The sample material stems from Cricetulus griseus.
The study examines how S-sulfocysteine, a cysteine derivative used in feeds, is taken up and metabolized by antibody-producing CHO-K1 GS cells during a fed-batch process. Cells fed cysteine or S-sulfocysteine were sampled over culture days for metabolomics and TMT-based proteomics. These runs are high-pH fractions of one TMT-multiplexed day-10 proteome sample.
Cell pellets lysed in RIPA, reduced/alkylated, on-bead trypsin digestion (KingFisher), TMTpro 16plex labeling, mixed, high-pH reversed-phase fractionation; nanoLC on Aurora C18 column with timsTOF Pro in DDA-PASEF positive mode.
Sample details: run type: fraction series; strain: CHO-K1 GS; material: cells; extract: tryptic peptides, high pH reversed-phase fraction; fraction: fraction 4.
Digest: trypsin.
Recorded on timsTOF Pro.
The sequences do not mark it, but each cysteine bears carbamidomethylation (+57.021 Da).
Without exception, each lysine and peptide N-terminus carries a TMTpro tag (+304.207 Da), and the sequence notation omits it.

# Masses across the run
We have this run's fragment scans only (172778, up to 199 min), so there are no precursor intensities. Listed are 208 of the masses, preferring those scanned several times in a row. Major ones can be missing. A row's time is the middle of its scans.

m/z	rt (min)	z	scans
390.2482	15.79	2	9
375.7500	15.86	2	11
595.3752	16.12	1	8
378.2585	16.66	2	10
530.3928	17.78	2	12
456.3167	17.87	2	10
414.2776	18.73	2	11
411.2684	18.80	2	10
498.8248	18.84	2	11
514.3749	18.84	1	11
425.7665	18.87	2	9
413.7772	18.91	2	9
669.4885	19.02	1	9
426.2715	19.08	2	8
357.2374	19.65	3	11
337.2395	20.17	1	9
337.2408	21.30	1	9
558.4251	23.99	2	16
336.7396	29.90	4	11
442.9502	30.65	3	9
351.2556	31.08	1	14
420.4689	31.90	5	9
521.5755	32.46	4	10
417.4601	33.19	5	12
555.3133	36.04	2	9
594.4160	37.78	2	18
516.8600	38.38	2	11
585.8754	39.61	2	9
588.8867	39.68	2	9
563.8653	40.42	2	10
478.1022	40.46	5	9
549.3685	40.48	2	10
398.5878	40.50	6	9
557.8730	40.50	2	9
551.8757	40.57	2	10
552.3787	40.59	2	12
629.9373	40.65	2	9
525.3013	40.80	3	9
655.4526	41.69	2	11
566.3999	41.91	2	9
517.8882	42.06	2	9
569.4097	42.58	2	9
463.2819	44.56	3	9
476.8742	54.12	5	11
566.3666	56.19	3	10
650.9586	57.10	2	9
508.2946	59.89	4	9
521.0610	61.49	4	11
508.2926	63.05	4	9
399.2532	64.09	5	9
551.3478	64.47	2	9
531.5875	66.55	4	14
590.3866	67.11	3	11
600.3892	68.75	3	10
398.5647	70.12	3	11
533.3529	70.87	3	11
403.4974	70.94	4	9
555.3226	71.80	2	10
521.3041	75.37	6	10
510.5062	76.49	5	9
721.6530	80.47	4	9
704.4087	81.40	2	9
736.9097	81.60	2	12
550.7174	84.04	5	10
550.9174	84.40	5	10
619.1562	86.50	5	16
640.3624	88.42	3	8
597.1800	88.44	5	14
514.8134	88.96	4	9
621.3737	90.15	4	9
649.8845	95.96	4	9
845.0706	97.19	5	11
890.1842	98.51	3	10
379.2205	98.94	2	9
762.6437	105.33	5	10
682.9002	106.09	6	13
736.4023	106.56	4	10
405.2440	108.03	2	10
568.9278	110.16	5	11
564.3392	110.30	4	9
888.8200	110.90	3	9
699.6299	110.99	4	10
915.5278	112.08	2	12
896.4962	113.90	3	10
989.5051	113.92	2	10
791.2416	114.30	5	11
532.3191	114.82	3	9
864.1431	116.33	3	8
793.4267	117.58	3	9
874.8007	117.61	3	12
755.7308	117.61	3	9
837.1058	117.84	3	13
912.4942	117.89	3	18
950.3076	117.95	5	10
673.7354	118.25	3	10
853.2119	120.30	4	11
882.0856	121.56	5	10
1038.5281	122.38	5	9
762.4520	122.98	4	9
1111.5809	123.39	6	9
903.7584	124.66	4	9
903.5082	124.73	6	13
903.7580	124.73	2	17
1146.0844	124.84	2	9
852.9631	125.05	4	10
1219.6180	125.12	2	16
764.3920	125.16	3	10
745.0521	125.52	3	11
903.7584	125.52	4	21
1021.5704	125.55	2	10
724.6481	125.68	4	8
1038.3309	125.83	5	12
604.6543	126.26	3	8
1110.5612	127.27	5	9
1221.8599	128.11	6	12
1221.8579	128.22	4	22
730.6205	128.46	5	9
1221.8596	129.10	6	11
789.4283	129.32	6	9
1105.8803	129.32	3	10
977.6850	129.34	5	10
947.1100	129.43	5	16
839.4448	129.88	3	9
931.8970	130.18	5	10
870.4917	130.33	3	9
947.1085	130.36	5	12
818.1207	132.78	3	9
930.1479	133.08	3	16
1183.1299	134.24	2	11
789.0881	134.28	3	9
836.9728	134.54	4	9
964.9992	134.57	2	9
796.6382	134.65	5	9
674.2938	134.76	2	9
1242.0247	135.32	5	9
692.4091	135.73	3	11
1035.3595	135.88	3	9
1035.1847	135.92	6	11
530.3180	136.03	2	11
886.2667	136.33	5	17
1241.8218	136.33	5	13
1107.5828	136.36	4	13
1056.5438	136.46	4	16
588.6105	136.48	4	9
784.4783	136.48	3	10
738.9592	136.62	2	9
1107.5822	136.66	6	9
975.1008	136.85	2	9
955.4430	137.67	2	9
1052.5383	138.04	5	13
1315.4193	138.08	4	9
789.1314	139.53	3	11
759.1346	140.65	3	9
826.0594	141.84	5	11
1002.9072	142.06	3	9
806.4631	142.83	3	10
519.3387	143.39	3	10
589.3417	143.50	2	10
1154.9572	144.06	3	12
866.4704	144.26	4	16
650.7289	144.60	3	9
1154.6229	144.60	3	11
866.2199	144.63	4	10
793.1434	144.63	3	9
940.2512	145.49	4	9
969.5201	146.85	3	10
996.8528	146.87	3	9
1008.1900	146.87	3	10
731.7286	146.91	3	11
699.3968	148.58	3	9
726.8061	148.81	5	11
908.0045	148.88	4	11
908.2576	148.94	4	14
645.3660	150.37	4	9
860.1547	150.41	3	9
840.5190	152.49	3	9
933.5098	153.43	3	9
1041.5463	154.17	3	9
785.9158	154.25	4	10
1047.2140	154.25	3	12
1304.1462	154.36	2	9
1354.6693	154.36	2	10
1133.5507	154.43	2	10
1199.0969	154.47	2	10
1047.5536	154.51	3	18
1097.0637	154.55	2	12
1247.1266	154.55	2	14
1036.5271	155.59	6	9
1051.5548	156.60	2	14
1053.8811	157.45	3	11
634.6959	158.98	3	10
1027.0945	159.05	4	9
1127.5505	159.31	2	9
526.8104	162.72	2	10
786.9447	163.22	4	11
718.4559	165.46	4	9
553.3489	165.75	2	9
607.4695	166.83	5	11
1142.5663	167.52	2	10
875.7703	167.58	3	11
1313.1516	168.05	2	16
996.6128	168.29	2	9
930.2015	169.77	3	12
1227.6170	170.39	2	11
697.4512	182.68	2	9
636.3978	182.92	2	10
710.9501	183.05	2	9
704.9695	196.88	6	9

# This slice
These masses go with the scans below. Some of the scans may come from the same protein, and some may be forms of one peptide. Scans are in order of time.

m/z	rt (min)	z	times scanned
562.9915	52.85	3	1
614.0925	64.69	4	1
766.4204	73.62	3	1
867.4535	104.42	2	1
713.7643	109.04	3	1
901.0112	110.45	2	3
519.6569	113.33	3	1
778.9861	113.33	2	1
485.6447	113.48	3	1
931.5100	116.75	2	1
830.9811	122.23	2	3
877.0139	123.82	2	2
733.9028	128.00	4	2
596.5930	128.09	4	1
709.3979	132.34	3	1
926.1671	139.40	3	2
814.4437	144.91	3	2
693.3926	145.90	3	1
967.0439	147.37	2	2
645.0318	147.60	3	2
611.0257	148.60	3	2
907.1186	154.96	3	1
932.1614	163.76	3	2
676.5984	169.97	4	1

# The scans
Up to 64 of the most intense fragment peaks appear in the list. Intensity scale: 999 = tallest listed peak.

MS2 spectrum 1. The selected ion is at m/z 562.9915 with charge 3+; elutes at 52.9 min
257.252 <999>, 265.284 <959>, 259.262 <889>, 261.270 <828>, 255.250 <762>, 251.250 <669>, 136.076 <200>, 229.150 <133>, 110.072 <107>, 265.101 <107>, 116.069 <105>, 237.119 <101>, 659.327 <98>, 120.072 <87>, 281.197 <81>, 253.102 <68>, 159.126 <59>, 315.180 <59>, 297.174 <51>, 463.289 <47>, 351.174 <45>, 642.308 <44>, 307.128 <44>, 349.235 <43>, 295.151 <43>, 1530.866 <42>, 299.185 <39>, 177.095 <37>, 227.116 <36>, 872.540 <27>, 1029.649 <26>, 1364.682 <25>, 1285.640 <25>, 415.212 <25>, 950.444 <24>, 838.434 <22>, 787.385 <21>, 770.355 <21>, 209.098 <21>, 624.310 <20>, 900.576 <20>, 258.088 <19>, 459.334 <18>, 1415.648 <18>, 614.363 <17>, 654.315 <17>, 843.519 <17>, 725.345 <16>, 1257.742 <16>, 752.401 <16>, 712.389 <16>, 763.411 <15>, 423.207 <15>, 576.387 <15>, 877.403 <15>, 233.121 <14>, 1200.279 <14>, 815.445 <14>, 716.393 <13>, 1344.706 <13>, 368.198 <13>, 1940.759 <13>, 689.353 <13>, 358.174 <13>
ID: KYQPCVQR, probability 0.50
Source protein: Aminopeptidase (Erap1, G3H748), if the peptide is right
Ion assignments: 659.33 [y5]; 787.39 [y6]; 950.44 [y7]; 900.58 [b2]; 642.31 [y5-NH3]; 770.36 [y6-NH3]; 136.08 [immonium Y]

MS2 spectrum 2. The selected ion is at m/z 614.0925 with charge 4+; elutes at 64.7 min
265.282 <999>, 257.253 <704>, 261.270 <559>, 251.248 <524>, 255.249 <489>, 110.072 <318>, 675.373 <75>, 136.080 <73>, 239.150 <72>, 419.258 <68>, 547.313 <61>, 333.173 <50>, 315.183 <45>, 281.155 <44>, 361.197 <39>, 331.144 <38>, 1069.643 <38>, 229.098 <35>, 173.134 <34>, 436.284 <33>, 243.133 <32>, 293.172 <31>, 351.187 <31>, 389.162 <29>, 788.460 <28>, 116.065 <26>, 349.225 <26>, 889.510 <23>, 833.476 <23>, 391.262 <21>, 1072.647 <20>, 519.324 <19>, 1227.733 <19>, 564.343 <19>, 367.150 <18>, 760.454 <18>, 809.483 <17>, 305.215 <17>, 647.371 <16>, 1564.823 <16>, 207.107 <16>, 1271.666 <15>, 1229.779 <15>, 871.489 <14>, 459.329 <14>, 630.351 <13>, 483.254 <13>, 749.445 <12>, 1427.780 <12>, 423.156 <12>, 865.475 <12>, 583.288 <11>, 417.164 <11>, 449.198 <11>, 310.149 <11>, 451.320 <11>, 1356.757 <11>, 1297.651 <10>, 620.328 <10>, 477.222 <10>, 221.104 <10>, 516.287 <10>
ID: NQQITHANNTVSSFKR, probability 0.90
Source protein: Heat shock protein 105 kDa (HSPH1, Q60446)
Ion assignments: 1356.76 [y9]; 1427.78 [y10]; 1564.82 [y11]; 419.26 [b1]; 547.31 [b2]; 675.37 [b3]; 788.46 [b4]; 889.51 [b5]; 871.49 [b5-H2O]; 391.26 [a1]; 519.32 [a2]; 647.37 [a3]; 110.07 [immonium H]; 305.22 [tag ion]

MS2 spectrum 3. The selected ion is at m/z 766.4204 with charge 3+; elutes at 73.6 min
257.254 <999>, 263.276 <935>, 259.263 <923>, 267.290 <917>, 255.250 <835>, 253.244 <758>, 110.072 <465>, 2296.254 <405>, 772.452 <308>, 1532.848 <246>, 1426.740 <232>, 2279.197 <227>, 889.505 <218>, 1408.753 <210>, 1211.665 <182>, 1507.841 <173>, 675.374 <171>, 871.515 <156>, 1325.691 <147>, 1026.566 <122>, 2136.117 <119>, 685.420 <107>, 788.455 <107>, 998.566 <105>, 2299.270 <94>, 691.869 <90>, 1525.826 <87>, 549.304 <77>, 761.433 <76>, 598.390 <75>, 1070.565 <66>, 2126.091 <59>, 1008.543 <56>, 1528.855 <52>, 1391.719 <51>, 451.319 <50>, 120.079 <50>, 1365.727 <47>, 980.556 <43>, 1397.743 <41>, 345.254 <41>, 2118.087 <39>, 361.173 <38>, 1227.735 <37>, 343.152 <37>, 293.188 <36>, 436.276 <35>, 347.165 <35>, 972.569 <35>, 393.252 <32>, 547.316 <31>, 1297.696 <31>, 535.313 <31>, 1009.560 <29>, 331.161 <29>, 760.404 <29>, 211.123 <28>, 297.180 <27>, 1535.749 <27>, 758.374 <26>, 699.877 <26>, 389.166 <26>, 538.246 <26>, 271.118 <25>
Compared with scan 2, the neutral mass is about 156.10 Da lighter. Recurring here: that scan's b2, b3, b4 and b5.
ID: NQQITHANNTVSSFK, probability 0.99
Source protein: Heat shock protein 105 kDa (HSPH1, Q60446)
Ion assignments: 451.32 [y1]; 598.39 [y2]; 685.42 [y3]; 772.45 [y4]; 871.52 [y5]; 972.57 [y6]; 1408.75 [y10]; 547.32 [b2]; 675.37 [b3]; 788.46 [b4]; 889.51 [b5]; 1026.57 [b6]; 549.30 [b7^2]; 1325.69 [b9]; 1426.74 [b10]; 1391.72 [y10-NH3]; 1008.54 [b6-H2O]; 998.57 [a6]; 1297.70 [a9]; 110.07 [immonium H]; 120.08 [immonium F]

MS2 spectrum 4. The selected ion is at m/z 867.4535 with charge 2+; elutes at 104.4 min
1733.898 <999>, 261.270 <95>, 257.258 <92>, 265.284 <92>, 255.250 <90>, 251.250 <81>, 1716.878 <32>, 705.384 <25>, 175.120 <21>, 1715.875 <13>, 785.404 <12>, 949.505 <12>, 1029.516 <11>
ID: ASNGAPFPWNNVR, probability 0.90
Source protein: Aminopeptidase (Erap1, G3H748)
Ion assignments: 175.12 [y1]; 785.40 [y6]; 1029.52 [y8]; 705.38 [b5]; 949.51 [b7]; 1733.90 [precursor]

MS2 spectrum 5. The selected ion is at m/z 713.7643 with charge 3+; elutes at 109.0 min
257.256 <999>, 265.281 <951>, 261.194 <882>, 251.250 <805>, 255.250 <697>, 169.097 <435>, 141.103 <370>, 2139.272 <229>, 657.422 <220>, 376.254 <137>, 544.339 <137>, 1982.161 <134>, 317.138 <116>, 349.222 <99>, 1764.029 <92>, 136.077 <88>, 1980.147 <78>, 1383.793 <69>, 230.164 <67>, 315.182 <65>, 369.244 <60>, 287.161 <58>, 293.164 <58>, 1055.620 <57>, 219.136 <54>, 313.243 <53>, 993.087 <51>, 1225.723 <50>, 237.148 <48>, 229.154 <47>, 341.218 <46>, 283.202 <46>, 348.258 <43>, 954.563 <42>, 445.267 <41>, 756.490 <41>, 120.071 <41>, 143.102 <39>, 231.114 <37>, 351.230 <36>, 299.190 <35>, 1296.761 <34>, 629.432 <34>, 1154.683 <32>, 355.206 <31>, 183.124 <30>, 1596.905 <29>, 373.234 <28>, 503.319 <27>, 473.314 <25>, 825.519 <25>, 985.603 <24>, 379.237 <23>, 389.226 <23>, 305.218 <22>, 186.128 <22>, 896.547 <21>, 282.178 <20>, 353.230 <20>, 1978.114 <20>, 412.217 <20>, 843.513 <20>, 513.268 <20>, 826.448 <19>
ID: APALVSAAVTYSKPR, probability 0.90
Source protein: a variant or close relative of Histone-lysine N-methyltransferase 2A (H671_4g12979, A0A061I640)
Ion assignments: 954.56 [y5]; 1055.62 [y6]; 1154.68 [y7]; 1225.72 [y8]; 1296.76 [y9]; 1383.79 [y10]; 1764.03 [y14]; 376.25 [b1]; 544.34 [b3]; 657.42 [b4]; 756.49 [b5]; 843.51 [b6]; 985.60 [b8]; 825.52 [b6-H2O]; 896.55 [b7-H2O]; 348.26 [a1]; 629.43 [a4]; 2139.27 [precursor]; 136.08 [immonium Y]

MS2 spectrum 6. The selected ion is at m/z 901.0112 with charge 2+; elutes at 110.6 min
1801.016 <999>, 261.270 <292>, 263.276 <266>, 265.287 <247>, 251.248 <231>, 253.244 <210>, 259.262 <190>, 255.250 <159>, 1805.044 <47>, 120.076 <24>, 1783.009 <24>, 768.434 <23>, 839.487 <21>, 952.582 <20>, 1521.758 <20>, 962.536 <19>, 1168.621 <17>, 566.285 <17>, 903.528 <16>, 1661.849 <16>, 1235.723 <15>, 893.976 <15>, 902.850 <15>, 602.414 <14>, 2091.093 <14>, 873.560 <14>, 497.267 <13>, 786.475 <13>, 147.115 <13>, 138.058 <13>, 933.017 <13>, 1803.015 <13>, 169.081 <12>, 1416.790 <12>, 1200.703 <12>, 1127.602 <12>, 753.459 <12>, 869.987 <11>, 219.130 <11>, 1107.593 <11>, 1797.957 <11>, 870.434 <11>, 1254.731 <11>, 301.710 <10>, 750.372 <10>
ID: CTPSVISFGPK, probability 0.90
Source protein: Heat shock protein 105 kDa (HSPH1, Q60446)
Ion assignments: 839.49 [y5]; 952.58 [y6]; 1235.72 [y9]; 566.29 [b2]; 750.37 [b4]; 962.54 [b6]; 1801.02 [precursor]

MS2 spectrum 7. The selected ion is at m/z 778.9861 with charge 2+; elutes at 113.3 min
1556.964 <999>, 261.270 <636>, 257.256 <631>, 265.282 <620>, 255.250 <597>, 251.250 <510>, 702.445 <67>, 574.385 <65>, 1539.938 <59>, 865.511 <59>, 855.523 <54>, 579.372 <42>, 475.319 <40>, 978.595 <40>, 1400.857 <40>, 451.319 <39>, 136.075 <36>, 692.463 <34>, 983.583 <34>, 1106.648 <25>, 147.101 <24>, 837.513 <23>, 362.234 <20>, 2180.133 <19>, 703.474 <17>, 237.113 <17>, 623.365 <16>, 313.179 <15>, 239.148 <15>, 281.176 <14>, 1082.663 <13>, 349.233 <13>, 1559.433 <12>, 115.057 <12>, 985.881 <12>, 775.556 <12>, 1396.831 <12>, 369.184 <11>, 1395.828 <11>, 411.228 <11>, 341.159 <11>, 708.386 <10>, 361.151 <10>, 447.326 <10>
ID: GIVQYLQK, probability 0.90
Source protein: Aminopeptidase (Erap1, G3H748)
Ion assignments: 451.32 [y1]; 579.37 [y2]; 692.46 [y3]; 855.52 [y4]; 983.58 [y5]; 1082.66 [y6]; 362.23 [b1]; 475.32 [b2]; 574.39 [b3]; 702.45 [b4]; 865.51 [b5]; 978.60 [b6]; 1106.65 [b7]; 837.51 [y4-H2O]; 447.33 [a2]; 1556.96 [precursor]; 136.08 [immonium Y]

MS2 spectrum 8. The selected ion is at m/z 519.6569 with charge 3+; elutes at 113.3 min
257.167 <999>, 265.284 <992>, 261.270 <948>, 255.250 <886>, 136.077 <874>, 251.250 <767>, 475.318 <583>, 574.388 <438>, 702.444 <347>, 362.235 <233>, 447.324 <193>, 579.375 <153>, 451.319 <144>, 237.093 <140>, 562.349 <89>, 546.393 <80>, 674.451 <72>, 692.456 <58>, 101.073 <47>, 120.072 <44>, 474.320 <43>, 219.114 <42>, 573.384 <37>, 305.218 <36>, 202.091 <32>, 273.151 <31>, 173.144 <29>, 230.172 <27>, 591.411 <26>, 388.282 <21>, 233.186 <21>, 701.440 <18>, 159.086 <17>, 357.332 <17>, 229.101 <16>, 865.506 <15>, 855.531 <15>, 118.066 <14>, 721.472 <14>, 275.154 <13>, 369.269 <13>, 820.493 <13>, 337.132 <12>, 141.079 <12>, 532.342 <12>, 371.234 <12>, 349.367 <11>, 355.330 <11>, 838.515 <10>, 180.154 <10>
The same neutral mass as scan 7, in a different charge state and at about the same time. Recurring here: scan 7's b2, b3, b4, b5, y1, y2, y3 and y4.
ID: GIVQYLQK, probability 0.99
Source protein: Aminopeptidase (Erap1, G3H748)
Ion assignments: 451.32 [y1]; 579.38 [y2]; 692.46 [y3]; 855.53 [y4]; 362.24 [b1]; 475.32 [b2]; 574.39 [b3]; 702.44 [b4]; 865.51 [b5]; 562.35 [y2-NH3]; 674.45 [y3-H2O]; 447.32 [a2]; 546.39 [a3]; 136.08 [immonium Y]

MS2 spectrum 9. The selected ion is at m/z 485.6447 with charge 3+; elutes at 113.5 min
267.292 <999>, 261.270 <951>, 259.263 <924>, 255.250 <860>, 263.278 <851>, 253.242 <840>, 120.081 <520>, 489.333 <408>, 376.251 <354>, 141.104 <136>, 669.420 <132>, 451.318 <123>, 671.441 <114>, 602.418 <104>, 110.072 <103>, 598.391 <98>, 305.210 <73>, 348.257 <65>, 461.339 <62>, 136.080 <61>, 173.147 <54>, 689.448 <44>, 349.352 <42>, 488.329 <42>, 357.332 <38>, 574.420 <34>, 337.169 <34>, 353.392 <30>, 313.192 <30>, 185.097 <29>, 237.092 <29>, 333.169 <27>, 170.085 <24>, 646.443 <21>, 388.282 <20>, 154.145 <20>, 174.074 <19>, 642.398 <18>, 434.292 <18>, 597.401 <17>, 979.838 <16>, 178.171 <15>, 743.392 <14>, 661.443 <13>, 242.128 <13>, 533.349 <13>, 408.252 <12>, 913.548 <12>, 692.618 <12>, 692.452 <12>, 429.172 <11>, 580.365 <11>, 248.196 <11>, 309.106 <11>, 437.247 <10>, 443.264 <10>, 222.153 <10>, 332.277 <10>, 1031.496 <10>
ID: AILSPAFK, probability 0.99
Source protein: Heat shock protein 105 kDa (HSPH1, Q60446)
Ion assignments: 451.32 [y1]; 598.39 [y2]; 669.42 [y3]; 376.25 [b1]; 489.33 [b2]; 602.42 [b3]; 689.45 [b4]; 434.29 [y1-NH3]; 671.44 [b4-H2O]; 348.26 [a1]; 461.34 [a2]; 574.42 [a3]; 120.08 [immonium F]

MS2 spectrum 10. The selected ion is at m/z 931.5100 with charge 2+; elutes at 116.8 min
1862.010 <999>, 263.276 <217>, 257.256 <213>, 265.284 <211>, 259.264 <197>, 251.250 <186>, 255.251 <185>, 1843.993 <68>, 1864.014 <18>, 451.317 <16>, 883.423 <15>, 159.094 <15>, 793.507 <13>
ID: TMMNTWTLQK, probability 0.90
Source protein: Aminopeptidase (Erap1, G3H748)
Ion assignments: 451.32 [y1]; 793.51 [y4]; 883.42 [b5]; 1862.01 [precursor]; 159.09 [immonium W]

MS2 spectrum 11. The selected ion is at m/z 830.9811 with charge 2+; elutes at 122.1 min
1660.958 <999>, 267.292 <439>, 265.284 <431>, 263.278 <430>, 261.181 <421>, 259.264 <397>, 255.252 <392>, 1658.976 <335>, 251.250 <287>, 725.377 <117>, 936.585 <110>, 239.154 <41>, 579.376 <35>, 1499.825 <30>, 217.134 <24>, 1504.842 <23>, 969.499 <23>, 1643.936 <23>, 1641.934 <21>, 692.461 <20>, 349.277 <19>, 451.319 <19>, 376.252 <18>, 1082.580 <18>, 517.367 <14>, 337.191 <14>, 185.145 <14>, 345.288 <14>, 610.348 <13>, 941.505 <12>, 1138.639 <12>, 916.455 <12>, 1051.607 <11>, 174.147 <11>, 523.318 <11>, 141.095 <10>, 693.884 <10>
ID: AFSDPFIQK, probability 0.90
Source protein: Heat shock protein 105 kDa (HSPH1, Q60446)
Ion assignments: 451.32 [y1]; 579.38 [y2]; 692.46 [y3]; 936.59 [y5]; 1051.61 [y6]; 1138.64 [y7]; 376.25 [b1]; 523.32 [b2]; 610.35 [b3]; 725.38 [b4]; 969.50 [b6]; 1082.58 [b7]; 941.51 [a6]; 1660.96 [precursor]

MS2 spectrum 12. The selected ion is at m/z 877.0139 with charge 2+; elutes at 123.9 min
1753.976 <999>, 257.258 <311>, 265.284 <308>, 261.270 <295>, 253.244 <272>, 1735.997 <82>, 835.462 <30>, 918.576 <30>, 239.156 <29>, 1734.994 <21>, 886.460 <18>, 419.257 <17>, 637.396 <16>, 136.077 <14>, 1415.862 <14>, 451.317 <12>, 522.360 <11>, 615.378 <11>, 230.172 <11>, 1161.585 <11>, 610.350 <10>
ID: NPVGYPLAWK, probability 0.90
Source protein: Aminopeptidase (Erap1, G3H748)
Ion assignments: 451.32 [y1]; 637.40 [y2]; 918.58 [y5]; 419.26 [b1]; 615.38 [b3]; 835.46 [b5]; 136.08 [immonium Y]

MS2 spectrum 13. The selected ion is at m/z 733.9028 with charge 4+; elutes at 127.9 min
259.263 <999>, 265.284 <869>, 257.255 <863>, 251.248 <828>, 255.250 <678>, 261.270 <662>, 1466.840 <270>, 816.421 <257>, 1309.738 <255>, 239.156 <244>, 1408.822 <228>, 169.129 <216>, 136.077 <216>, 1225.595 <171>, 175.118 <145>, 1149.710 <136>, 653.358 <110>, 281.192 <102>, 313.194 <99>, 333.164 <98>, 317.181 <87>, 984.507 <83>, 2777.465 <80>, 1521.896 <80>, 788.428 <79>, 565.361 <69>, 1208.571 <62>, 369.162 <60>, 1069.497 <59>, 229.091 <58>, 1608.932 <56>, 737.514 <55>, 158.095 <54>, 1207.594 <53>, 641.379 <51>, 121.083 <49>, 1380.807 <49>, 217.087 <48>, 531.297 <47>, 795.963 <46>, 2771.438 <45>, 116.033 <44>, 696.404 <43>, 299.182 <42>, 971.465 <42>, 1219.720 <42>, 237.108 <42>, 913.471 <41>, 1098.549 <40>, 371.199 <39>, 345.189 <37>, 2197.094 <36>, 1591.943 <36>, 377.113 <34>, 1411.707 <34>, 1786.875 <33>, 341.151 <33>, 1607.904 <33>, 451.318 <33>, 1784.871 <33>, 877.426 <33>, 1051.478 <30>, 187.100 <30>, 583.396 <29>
ID: KPVTDCVISVPSFFTDAERR, probability 0.90
Source protein: Heat shock protein 105 kDa (HSPH1, Q60446)
Ion assignments: 175.12 [y1]; 531.30 [y4]; 1225.60 [y10]; 1411.71 [y12]; 1098.55 [y19^2]; 737.51 [b1]; 1149.71 [b5]; 1309.74 [b6]; 1408.82 [b7]; 1521.90 [b8]; 1608.93 [b9]; 158.10 [y1-NH3]; 877.43 [y7-NH3]; 1207.59 [y10-H2O]; 1208.57 [y10-NH3]; 696.40 [b7-NH3^2]; 795.96 [b9-H2O^2]; 1380.81 [a7]
Probably mixed in: FSGGYPALMDCMNK (3+), giving 451.32 [y1]; 565.36 [y2]; 653.36 [b4]; 816.42 [b5]; 913.47 [b6]; 971.47 [y5]; 984.51 [b7]

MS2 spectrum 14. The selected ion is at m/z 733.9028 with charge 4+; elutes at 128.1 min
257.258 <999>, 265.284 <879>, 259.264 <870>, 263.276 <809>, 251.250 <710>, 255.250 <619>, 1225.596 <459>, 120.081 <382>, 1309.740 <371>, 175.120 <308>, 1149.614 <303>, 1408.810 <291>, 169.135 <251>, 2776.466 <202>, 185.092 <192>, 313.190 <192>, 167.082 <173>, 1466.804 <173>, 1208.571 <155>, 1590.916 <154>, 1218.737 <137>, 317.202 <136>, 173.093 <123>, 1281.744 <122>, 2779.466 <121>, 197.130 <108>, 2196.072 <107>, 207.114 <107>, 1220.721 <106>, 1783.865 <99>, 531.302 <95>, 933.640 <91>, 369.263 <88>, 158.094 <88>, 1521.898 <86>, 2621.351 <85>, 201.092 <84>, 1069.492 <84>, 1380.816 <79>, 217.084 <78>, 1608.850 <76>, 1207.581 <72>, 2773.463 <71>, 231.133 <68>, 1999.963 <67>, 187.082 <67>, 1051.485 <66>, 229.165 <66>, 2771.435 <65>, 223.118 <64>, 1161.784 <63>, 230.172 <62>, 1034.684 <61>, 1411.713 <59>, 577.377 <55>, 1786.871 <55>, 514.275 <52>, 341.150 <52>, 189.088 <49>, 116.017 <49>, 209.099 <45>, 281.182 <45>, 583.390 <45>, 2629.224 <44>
The same precursor as scan 13 and at about the same time. Shared peaks include scan 13's b6, b7, b8, y1, y4, y10 and y12.
ID: KPVTDCVISVPSFFTDAERR, probability 0.99
Source protein: Heat shock protein 105 kDa (HSPH1, Q60446)
Ion assignments: 175.12 [y1]; 531.30 [y4]; 1225.60 [y10]; 1411.71 [y12]; 1783.87 [y15]; 1999.96 [y17]; 2196.07 [y19]; 369.26 [b1^2]; 933.64 [b3]; 1034.68 [b4]; 1309.74 [b6]; 1408.81 [b7]; 1521.90 [b8]; 158.09 [y1-NH3]; 514.28 [y4-NH3]; 1207.58 [y10-H2O]; 1208.57 [y10-NH3]; 1590.92 [b9-H2O]; 1281.74 [a6]; 1380.82 [a7]; 1466.80 [precursor^2]; 120.08 [immonium F]

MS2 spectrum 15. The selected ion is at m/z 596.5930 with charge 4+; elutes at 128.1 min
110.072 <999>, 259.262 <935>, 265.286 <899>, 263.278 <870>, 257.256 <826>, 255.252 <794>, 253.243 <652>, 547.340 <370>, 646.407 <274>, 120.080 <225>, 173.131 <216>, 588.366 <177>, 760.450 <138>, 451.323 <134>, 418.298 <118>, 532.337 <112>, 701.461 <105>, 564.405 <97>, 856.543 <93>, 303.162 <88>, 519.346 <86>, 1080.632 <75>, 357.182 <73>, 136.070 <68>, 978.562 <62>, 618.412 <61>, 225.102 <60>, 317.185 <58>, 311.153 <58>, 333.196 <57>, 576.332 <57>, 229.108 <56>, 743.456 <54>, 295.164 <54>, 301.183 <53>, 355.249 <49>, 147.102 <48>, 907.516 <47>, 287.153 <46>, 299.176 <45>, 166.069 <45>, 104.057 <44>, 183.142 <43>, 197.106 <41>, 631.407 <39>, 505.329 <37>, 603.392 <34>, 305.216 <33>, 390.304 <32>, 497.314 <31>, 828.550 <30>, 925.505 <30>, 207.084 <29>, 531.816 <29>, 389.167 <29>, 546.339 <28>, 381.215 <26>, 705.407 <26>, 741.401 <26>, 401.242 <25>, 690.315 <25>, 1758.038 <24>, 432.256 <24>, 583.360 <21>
ID: IEVPLHSLMEQTHLK, probability 0.99
Source protein: Heat shock protein 105 kDa (HSPH1, Q60446)
Ion assignments: 451.32 [y1]; 564.41 [y2]; 701.46 [y3]; 418.30 [b1]; 547.34 [b2]; 646.41 [b3]; 743.46 [b4]; 856.54 [b5]; 1080.63 [b7]; 531.82 [b7-H2O^2]; 588.37 [b8-H2O^2]; 390.30 [a1]; 519.35 [a2]; 618.41 [a3]; 828.55 [a5]; 110.07 [immonium H]; 305.22 [tag ion]

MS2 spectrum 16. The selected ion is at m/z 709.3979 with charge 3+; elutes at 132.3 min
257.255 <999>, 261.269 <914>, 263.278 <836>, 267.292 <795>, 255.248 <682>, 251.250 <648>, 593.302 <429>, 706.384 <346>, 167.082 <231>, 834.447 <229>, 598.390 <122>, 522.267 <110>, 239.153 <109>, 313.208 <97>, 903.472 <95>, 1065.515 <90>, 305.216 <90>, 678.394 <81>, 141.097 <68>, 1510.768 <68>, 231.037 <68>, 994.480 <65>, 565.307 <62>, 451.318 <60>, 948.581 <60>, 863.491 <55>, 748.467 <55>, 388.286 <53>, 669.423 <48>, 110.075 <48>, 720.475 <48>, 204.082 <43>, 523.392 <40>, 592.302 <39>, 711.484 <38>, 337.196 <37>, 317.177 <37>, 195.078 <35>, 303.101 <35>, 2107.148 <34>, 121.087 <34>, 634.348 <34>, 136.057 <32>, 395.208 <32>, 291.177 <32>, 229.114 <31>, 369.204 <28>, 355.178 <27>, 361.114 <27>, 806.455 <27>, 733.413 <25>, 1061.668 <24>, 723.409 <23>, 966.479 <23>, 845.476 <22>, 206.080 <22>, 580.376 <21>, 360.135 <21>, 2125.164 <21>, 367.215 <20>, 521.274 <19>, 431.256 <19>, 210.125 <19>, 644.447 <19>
Compared with scan 9, the neutral mass is about 671.26 Da heavier. The peaks in common include scan 9's y1, y2 and y3.
ID: GCALQCAILS(-18.01)PAFK, probability 0.80
Source protein: Heat shock protein 105 kDa (HSPH1, Q60446), if the peptide is right
Ion assignments: 451.32 [y1]; 598.39 [y2]; 669.42 [y3]; 948.58 [y6]; 1061.67 [y7]; 522.27 [b2]; 593.30 [b3]; 706.38 [b4]; 834.45 [b5]; 994.48 [b6]; 1065.52 [b7]; 580.38 [y2-H2O]; 748.47 [y4-H2O]; 1510.77 [b12-H2O]; 565.31 [a3]; 678.39 [a4]; 806.46 [a5]; 966.48 [a6]; 305.22 [tag ion]

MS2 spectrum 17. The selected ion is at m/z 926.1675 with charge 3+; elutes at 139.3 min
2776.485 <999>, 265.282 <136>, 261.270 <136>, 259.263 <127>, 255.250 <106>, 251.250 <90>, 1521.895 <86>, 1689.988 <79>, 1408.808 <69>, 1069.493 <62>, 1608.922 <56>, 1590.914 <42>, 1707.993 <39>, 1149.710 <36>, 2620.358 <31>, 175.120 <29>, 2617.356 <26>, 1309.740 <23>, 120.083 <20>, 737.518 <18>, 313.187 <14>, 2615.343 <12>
Relative to scan 13, the neutral mass is about 156.10 Da lighter. Shared peaks include that scan's b1, b5, b6, b7, b8, b9 and y1. Shifted by that mass: that scan's y10 to 1069.49 (y9 here).
ID: KPVTDCVISVPSFFTDAER, probability 0.90
Source protein: Heat shock protein 105 kDa (HSPH1, Q60446)
Ion assignments: 175.12 [y1]; 1069.49 [y9]; 737.52 [b1]; 1149.71 [b5]; 1309.74 [b6]; 1408.81 [b7]; 1521.90 [b8]; 1608.92 [b9]; 1707.99 [b10]; 1590.91 [b9-H2O]; 1689.99 [b10-H2O]; 2776.49 [precursor]; 120.08 [immonium F]

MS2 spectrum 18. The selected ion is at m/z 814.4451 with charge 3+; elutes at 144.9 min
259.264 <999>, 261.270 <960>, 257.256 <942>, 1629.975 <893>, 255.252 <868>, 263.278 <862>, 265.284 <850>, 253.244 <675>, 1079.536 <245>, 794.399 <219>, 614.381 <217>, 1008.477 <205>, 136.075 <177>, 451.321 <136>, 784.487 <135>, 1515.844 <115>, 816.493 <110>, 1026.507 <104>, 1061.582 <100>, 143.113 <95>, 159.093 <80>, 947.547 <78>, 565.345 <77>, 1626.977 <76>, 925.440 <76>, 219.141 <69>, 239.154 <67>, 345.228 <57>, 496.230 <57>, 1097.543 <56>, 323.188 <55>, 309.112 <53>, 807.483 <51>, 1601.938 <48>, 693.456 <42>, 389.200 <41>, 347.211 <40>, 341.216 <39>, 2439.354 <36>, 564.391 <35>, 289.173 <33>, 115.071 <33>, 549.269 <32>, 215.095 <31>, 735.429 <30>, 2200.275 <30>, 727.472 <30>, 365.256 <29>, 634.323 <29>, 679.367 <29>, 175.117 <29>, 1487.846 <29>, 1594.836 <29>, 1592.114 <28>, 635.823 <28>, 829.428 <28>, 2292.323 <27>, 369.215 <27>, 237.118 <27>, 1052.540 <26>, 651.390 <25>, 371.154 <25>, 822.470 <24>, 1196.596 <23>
ID: LM(+15.99)NDMTAVALNYGIYK, probability 0.99
Source protein: Heat shock protein 105 kDa (HSPH1, Q60446)
Ion assignments: 451.32 [y1]; 614.38 [y2]; 727.47 [y3]; 784.49 [y4]; 947.55 [y5]; 1061.58 [y6]; 565.35 [b2]; 679.37 [b3]; 794.40 [b4]; 925.44 [b5]; 1026.51 [b6]; 1097.54 [b7]; 1196.60 [b8]; 1008.48 [b6-H2O]; 1079.54 [b7-H2O]; 651.39 [a3]; 136.08 [immonium Y]

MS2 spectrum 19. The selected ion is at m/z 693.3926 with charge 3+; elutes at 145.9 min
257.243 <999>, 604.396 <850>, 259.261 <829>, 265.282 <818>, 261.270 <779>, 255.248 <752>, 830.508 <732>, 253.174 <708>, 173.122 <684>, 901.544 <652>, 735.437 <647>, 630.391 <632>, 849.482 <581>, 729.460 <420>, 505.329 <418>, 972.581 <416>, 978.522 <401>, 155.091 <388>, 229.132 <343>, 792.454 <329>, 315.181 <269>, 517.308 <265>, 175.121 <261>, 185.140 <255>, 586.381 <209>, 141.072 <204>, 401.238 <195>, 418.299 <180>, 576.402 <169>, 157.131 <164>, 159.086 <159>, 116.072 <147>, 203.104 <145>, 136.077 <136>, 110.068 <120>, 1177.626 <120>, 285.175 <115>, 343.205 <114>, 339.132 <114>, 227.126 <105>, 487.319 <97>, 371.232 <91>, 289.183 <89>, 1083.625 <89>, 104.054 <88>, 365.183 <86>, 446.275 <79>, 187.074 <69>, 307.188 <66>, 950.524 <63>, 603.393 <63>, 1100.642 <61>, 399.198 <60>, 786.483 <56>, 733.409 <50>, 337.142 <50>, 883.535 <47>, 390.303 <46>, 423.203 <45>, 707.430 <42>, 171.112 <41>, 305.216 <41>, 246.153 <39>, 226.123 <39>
ID: ISVMGGEQAATVLATVAR, probability 0.99
Source protein: Methylcrotonoyl-CoA carboxylase beta chain, mitochondrial (Mccc2, G3HIT4)
Ion assignments: 175.12 [y1]; 246.15 [y2]; 446.28 [y4]; 517.31 [y5]; 630.39 [y6]; 729.46 [y7]; 830.51 [y8]; 901.54 [y9]; 972.58 [y10]; 1100.64 [y11]; 418.30 [b1]; 505.33 [b2]; 604.40 [b3]; 735.44 [b4]; 792.45 [b5]; 849.48 [b6]; 978.52 [b7]; 1177.63 [b9]; 229.13 [y2-NH3]; 307.19 [y6-NH3^2]; 883.54 [y9-H2O]; 1083.63 [y11-NH3]; 487.32 [b2-H2O]; 586.38 [b3-H2O]; 390.30 [a1]; 576.40 [a3]; 950.52 [a7]; 171.11 [VA internal]; 104.05 [immonium M]; 305.22 [tag ion]

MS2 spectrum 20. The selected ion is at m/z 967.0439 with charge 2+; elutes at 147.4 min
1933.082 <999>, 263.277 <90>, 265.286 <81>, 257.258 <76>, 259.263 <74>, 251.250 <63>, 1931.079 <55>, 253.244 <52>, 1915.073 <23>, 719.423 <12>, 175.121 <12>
ID: SVLDAAQIVGLNCLR, probability 0.60
Source protein: Heat shock protein 105 kDa (HSPH1, Q60446), if the peptide is right
Ion assignments: 175.12 [y1]; 719.42 [b4]; 1933.08 [precursor]

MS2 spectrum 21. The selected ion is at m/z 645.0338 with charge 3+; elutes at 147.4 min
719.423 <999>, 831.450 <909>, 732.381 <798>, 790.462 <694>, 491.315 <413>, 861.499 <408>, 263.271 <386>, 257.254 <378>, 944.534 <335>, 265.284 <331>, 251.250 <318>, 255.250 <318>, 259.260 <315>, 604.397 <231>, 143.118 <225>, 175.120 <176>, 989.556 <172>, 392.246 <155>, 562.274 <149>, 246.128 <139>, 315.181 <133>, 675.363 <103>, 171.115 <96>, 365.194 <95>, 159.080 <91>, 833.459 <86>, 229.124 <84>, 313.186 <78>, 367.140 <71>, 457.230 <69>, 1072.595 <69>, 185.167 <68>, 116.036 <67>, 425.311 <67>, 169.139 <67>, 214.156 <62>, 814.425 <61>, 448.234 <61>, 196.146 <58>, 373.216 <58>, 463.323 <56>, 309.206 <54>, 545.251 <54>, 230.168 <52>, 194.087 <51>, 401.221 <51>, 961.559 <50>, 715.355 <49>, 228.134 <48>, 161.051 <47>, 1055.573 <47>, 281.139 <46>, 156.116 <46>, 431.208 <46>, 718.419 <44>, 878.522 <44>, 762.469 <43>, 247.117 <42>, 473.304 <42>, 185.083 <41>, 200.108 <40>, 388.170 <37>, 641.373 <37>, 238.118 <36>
ID: SVLDAAQIVGLNCLR, probability 0.99
Source protein: Heat shock protein 105 kDa (HSPH1, Q60446)
Ion assignments: 175.12 [y1]; 448.23 [y3]; 562.27 [y4]; 675.36 [y5]; 732.38 [y6]; 831.45 [y7]; 944.53 [y8]; 1072.60 [y9]; 392.25 [b1]; 491.32 [b2]; 604.40 [b3]; 719.42 [b4]; 790.46 [b5]; 861.50 [b6]; 989.56 [b7]; 431.21 [y3-NH3]; 545.25 [y4-NH3]; 715.36 [y6-NH3]; 814.43 [y7-NH3]; 1055.57 [y9-NH3]; 473.30 [b2-H2O]; 463.32 [a2]; 762.47 [a5]; 961.56 [a7]; 228.13 [LN internal]; 313.19 [AQI internal]

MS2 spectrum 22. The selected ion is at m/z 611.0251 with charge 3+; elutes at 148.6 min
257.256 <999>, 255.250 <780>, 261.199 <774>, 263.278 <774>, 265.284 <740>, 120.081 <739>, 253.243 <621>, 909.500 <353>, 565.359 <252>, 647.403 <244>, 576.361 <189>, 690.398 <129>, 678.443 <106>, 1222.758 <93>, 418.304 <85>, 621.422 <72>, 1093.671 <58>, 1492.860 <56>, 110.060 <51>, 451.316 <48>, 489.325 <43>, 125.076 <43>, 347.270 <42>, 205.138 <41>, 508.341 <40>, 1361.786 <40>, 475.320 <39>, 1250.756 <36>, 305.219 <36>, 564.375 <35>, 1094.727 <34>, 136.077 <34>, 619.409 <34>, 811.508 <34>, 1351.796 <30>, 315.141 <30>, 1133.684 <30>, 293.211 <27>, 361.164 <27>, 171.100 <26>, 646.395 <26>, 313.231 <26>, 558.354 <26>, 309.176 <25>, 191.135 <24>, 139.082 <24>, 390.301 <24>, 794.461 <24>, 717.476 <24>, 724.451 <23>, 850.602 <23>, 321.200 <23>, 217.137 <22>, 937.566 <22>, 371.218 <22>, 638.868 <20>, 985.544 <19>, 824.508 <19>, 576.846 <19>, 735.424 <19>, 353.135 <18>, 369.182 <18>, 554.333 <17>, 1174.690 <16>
ID: LGTAFDPFLGGK, probability 0.99
Source protein: Heat shock protein 105 kDa (HSPH1, Q60446)
Ion assignments: 451.32 [y1]; 508.34 [y2]; 565.36 [y3]; 678.44 [y4]; 418.30 [b1]; 475.32 [b2]; 576.36 [b3]; 647.40 [b4]; 794.46 [b5]; 909.50 [b6]; 558.35 [b3-H2O]; 390.30 [a1]; 619.41 [a4]; 120.08 [immonium F]

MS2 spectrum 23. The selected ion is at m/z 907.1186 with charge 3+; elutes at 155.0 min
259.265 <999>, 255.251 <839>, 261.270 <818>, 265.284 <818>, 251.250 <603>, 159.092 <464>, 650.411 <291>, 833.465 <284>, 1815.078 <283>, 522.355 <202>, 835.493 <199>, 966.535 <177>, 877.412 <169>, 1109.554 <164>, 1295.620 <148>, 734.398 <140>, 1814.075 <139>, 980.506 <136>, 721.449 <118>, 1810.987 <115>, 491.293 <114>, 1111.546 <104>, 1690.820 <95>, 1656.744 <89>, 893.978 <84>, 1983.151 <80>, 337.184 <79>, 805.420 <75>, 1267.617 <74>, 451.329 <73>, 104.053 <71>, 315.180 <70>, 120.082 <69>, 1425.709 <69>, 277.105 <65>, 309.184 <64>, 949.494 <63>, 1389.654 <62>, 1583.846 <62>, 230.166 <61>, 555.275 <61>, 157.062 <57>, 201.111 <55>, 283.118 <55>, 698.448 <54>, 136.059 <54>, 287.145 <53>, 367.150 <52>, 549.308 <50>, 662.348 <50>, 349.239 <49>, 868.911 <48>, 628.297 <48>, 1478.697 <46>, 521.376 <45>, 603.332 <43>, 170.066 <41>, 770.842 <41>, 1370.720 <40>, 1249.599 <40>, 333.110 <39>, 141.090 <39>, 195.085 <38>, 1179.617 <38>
ID: SVNEVM(+15.99)EWMNNVMNAQAK, probability 0.99
Source protein: Heat shock protein 105 kDa (HSPH1, Q60446)
Ion assignments: 522.36 [y2]; 650.41 [y3]; 721.45 [y4]; 835.49 [y5]; 966.54 [y6]; 734.40 [b4]; 833.47 [b5]; 980.51 [b6]; 1295.62 [b8]; 104.05 [immonium M]; 159.09 [immonium W]

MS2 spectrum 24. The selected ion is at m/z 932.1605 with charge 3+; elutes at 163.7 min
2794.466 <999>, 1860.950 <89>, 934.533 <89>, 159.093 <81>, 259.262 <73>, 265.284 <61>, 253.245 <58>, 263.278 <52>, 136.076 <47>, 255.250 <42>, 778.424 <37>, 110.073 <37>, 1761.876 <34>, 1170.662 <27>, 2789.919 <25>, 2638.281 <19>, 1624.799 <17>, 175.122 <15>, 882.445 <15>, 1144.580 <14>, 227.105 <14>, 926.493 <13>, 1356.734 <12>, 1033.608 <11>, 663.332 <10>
ID: GSESLPETGYLWHVPLTFITSR, probability 0.90
Source protein: Aminopeptidase (Erap1, G3H748)
Ion assignments: 175.12 [y1]; 934.53 [y8]; 1033.61 [y9]; 1170.66 [y10]; 1356.73 [y11]; 778.42 [b5]; 1624.80 [b12]; 1761.88 [b13]; 1860.95 [b14]; 1144.58 [b9-H2O]; 926.49 [precursor-NH3^3]; 2794.47 [precursor]; 110.07 [immonium H]; 136.08 [immonium Y]; 159.09 [immonium W]

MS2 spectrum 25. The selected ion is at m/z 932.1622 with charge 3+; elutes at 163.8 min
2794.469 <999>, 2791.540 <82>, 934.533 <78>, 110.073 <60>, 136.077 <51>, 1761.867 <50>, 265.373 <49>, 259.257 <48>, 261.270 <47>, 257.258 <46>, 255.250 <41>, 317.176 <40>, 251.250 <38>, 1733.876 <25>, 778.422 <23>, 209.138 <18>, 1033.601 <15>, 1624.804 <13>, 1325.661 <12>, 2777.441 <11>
The same precursor as scan 24 and at about the same time. Shared peaks include that scan's b5, b12, b13, y8 and y9.
ID: GSESLPETGYLWHVPLTFITSR, probability 0.60
Source protein: Aminopeptidase (Erap1, G3H748), if the peptide is right
Ion assignments: 934.53 [y8]; 1033.60 [y9]; 778.42 [b5]; 1325.66 [b10]; 1624.80 [b12]; 1761.87 [b13]; 1733.88 [a13]; 2794.47 [precursor]; 110.07 [immonium H]; 136.08 [immonium Y]

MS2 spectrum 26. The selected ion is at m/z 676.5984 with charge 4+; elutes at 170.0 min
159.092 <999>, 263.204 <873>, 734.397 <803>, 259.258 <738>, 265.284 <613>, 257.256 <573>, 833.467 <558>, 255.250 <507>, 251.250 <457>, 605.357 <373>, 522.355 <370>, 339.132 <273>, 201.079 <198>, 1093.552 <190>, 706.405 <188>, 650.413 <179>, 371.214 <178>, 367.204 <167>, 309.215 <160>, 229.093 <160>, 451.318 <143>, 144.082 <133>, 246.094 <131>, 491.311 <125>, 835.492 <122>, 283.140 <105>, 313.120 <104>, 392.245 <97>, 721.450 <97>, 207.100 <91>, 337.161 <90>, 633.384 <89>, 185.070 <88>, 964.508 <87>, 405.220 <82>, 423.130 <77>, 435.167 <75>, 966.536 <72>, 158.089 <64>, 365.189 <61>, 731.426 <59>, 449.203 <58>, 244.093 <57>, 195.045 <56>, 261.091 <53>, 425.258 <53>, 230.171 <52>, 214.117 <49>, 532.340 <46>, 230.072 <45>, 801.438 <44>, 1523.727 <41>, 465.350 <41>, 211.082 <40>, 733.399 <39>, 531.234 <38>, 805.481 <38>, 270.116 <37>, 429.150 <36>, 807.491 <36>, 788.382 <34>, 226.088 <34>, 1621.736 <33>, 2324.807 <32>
Compared with scan 23, the neutral mass is about 15.97 Da lighter. Shared peaks include that scan's b4, b5, y2, y3, y4, y5 and y6.
ID: SVNEVMEWMNNVMNAQAK, probability 0.99
Source protein: Heat shock protein 105 kDa (HSPH1, Q60446)
Ion assignments: 451.32 [y1]; 522.36 [y2]; 650.41 [y3]; 721.45 [y4]; 835.49 [y5]; 966.54 [y6]; 392.25 [b1]; 491.31 [b2]; 605.36 [b3]; 734.40 [b4]; 833.47 [b5]; 964.51 [b6]; 1093.55 [b7]; 633.38 [y3-NH3]; 1621.74 [b11-NH3]; 706.41 [a4]; 159.09 [immonium W]

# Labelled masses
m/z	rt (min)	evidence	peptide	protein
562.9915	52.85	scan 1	KYQPCVQR (uncertain)	Erap1, if the peptide is right
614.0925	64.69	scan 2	NQQITHANNTVSSFKR	HSPH1
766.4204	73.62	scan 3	NQQITHANNTVSSFK	HSPH1
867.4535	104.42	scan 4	ASNGAPFPWNNVR	Erap1
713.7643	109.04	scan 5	APALVSAAVTYSKPR	a variant or close relative of Histone-lysine N-methyltransferase 2A (A0A061I640)
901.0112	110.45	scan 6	CTPSVISFGPK	HSPH1
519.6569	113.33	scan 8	GIVQYLQK	Erap1
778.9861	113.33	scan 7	GIVQYLQK	Erap1
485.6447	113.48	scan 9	AILSPAFK	HSPH1
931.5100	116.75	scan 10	TMMNTWTLQK	Erap1
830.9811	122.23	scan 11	AFSDPFIQK	HSPH1
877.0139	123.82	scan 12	NPVGYPLAWK	Erap1
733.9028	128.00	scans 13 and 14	KPVTDCVISVPSFFTDAERR	HSPH1
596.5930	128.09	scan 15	IEVPLHSLMEQTHLK	HSPH1
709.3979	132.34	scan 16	GCALQCAILS(-18.01)PAFK (uncertain)	HSPH1, if the peptide is right
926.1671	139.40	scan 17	KPVTDCVISVPSFFTDAER	HSPH1
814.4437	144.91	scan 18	LM(+15.99)NDMTAVALNYGIYK	HSPH1
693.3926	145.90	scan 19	ISVMGGEQAATVLATVAR	Mccc2
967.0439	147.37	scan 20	SVLDAAQIVGLNCLR (uncertain)	HSPH1, if the peptide is right
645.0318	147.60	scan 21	SVLDAAQIVGLNCLR	HSPH1
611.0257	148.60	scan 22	LGTAFDPFLGGK	HSPH1
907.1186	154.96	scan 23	SVNEVM(+15.99)EWMNNVMNAQAK	HSPH1
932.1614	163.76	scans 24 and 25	GSESLPETGYLWHVPLTFITSR	Erap1
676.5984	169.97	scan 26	SVNEVMEWMNNVMNAQAK	HSPH1

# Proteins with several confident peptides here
- Scans 2, 3, 6, 9, 11, 13, 14, 15, 17, 18, 21, 22, 23 and 26: 12 peptides of Heat shock protein 105 kDa (HSPH1, Q60446). These scans cover residues 34-44, 54-69, 74-82, 135-185, 223-234, 317-331, 381-388 and 755-772 of its 858 residues. Scans 16 and 20 may belong here too.
- Scans 4, 7, 8, 10, 12 and 24: 5 peptides of Aminopeptidase (Erap1, G3H748). These scans cover residues 42-54, 461-468, 520-529, 553-574 and 843-852 of its 941 residues. Scans 1 and 25 may belong here too.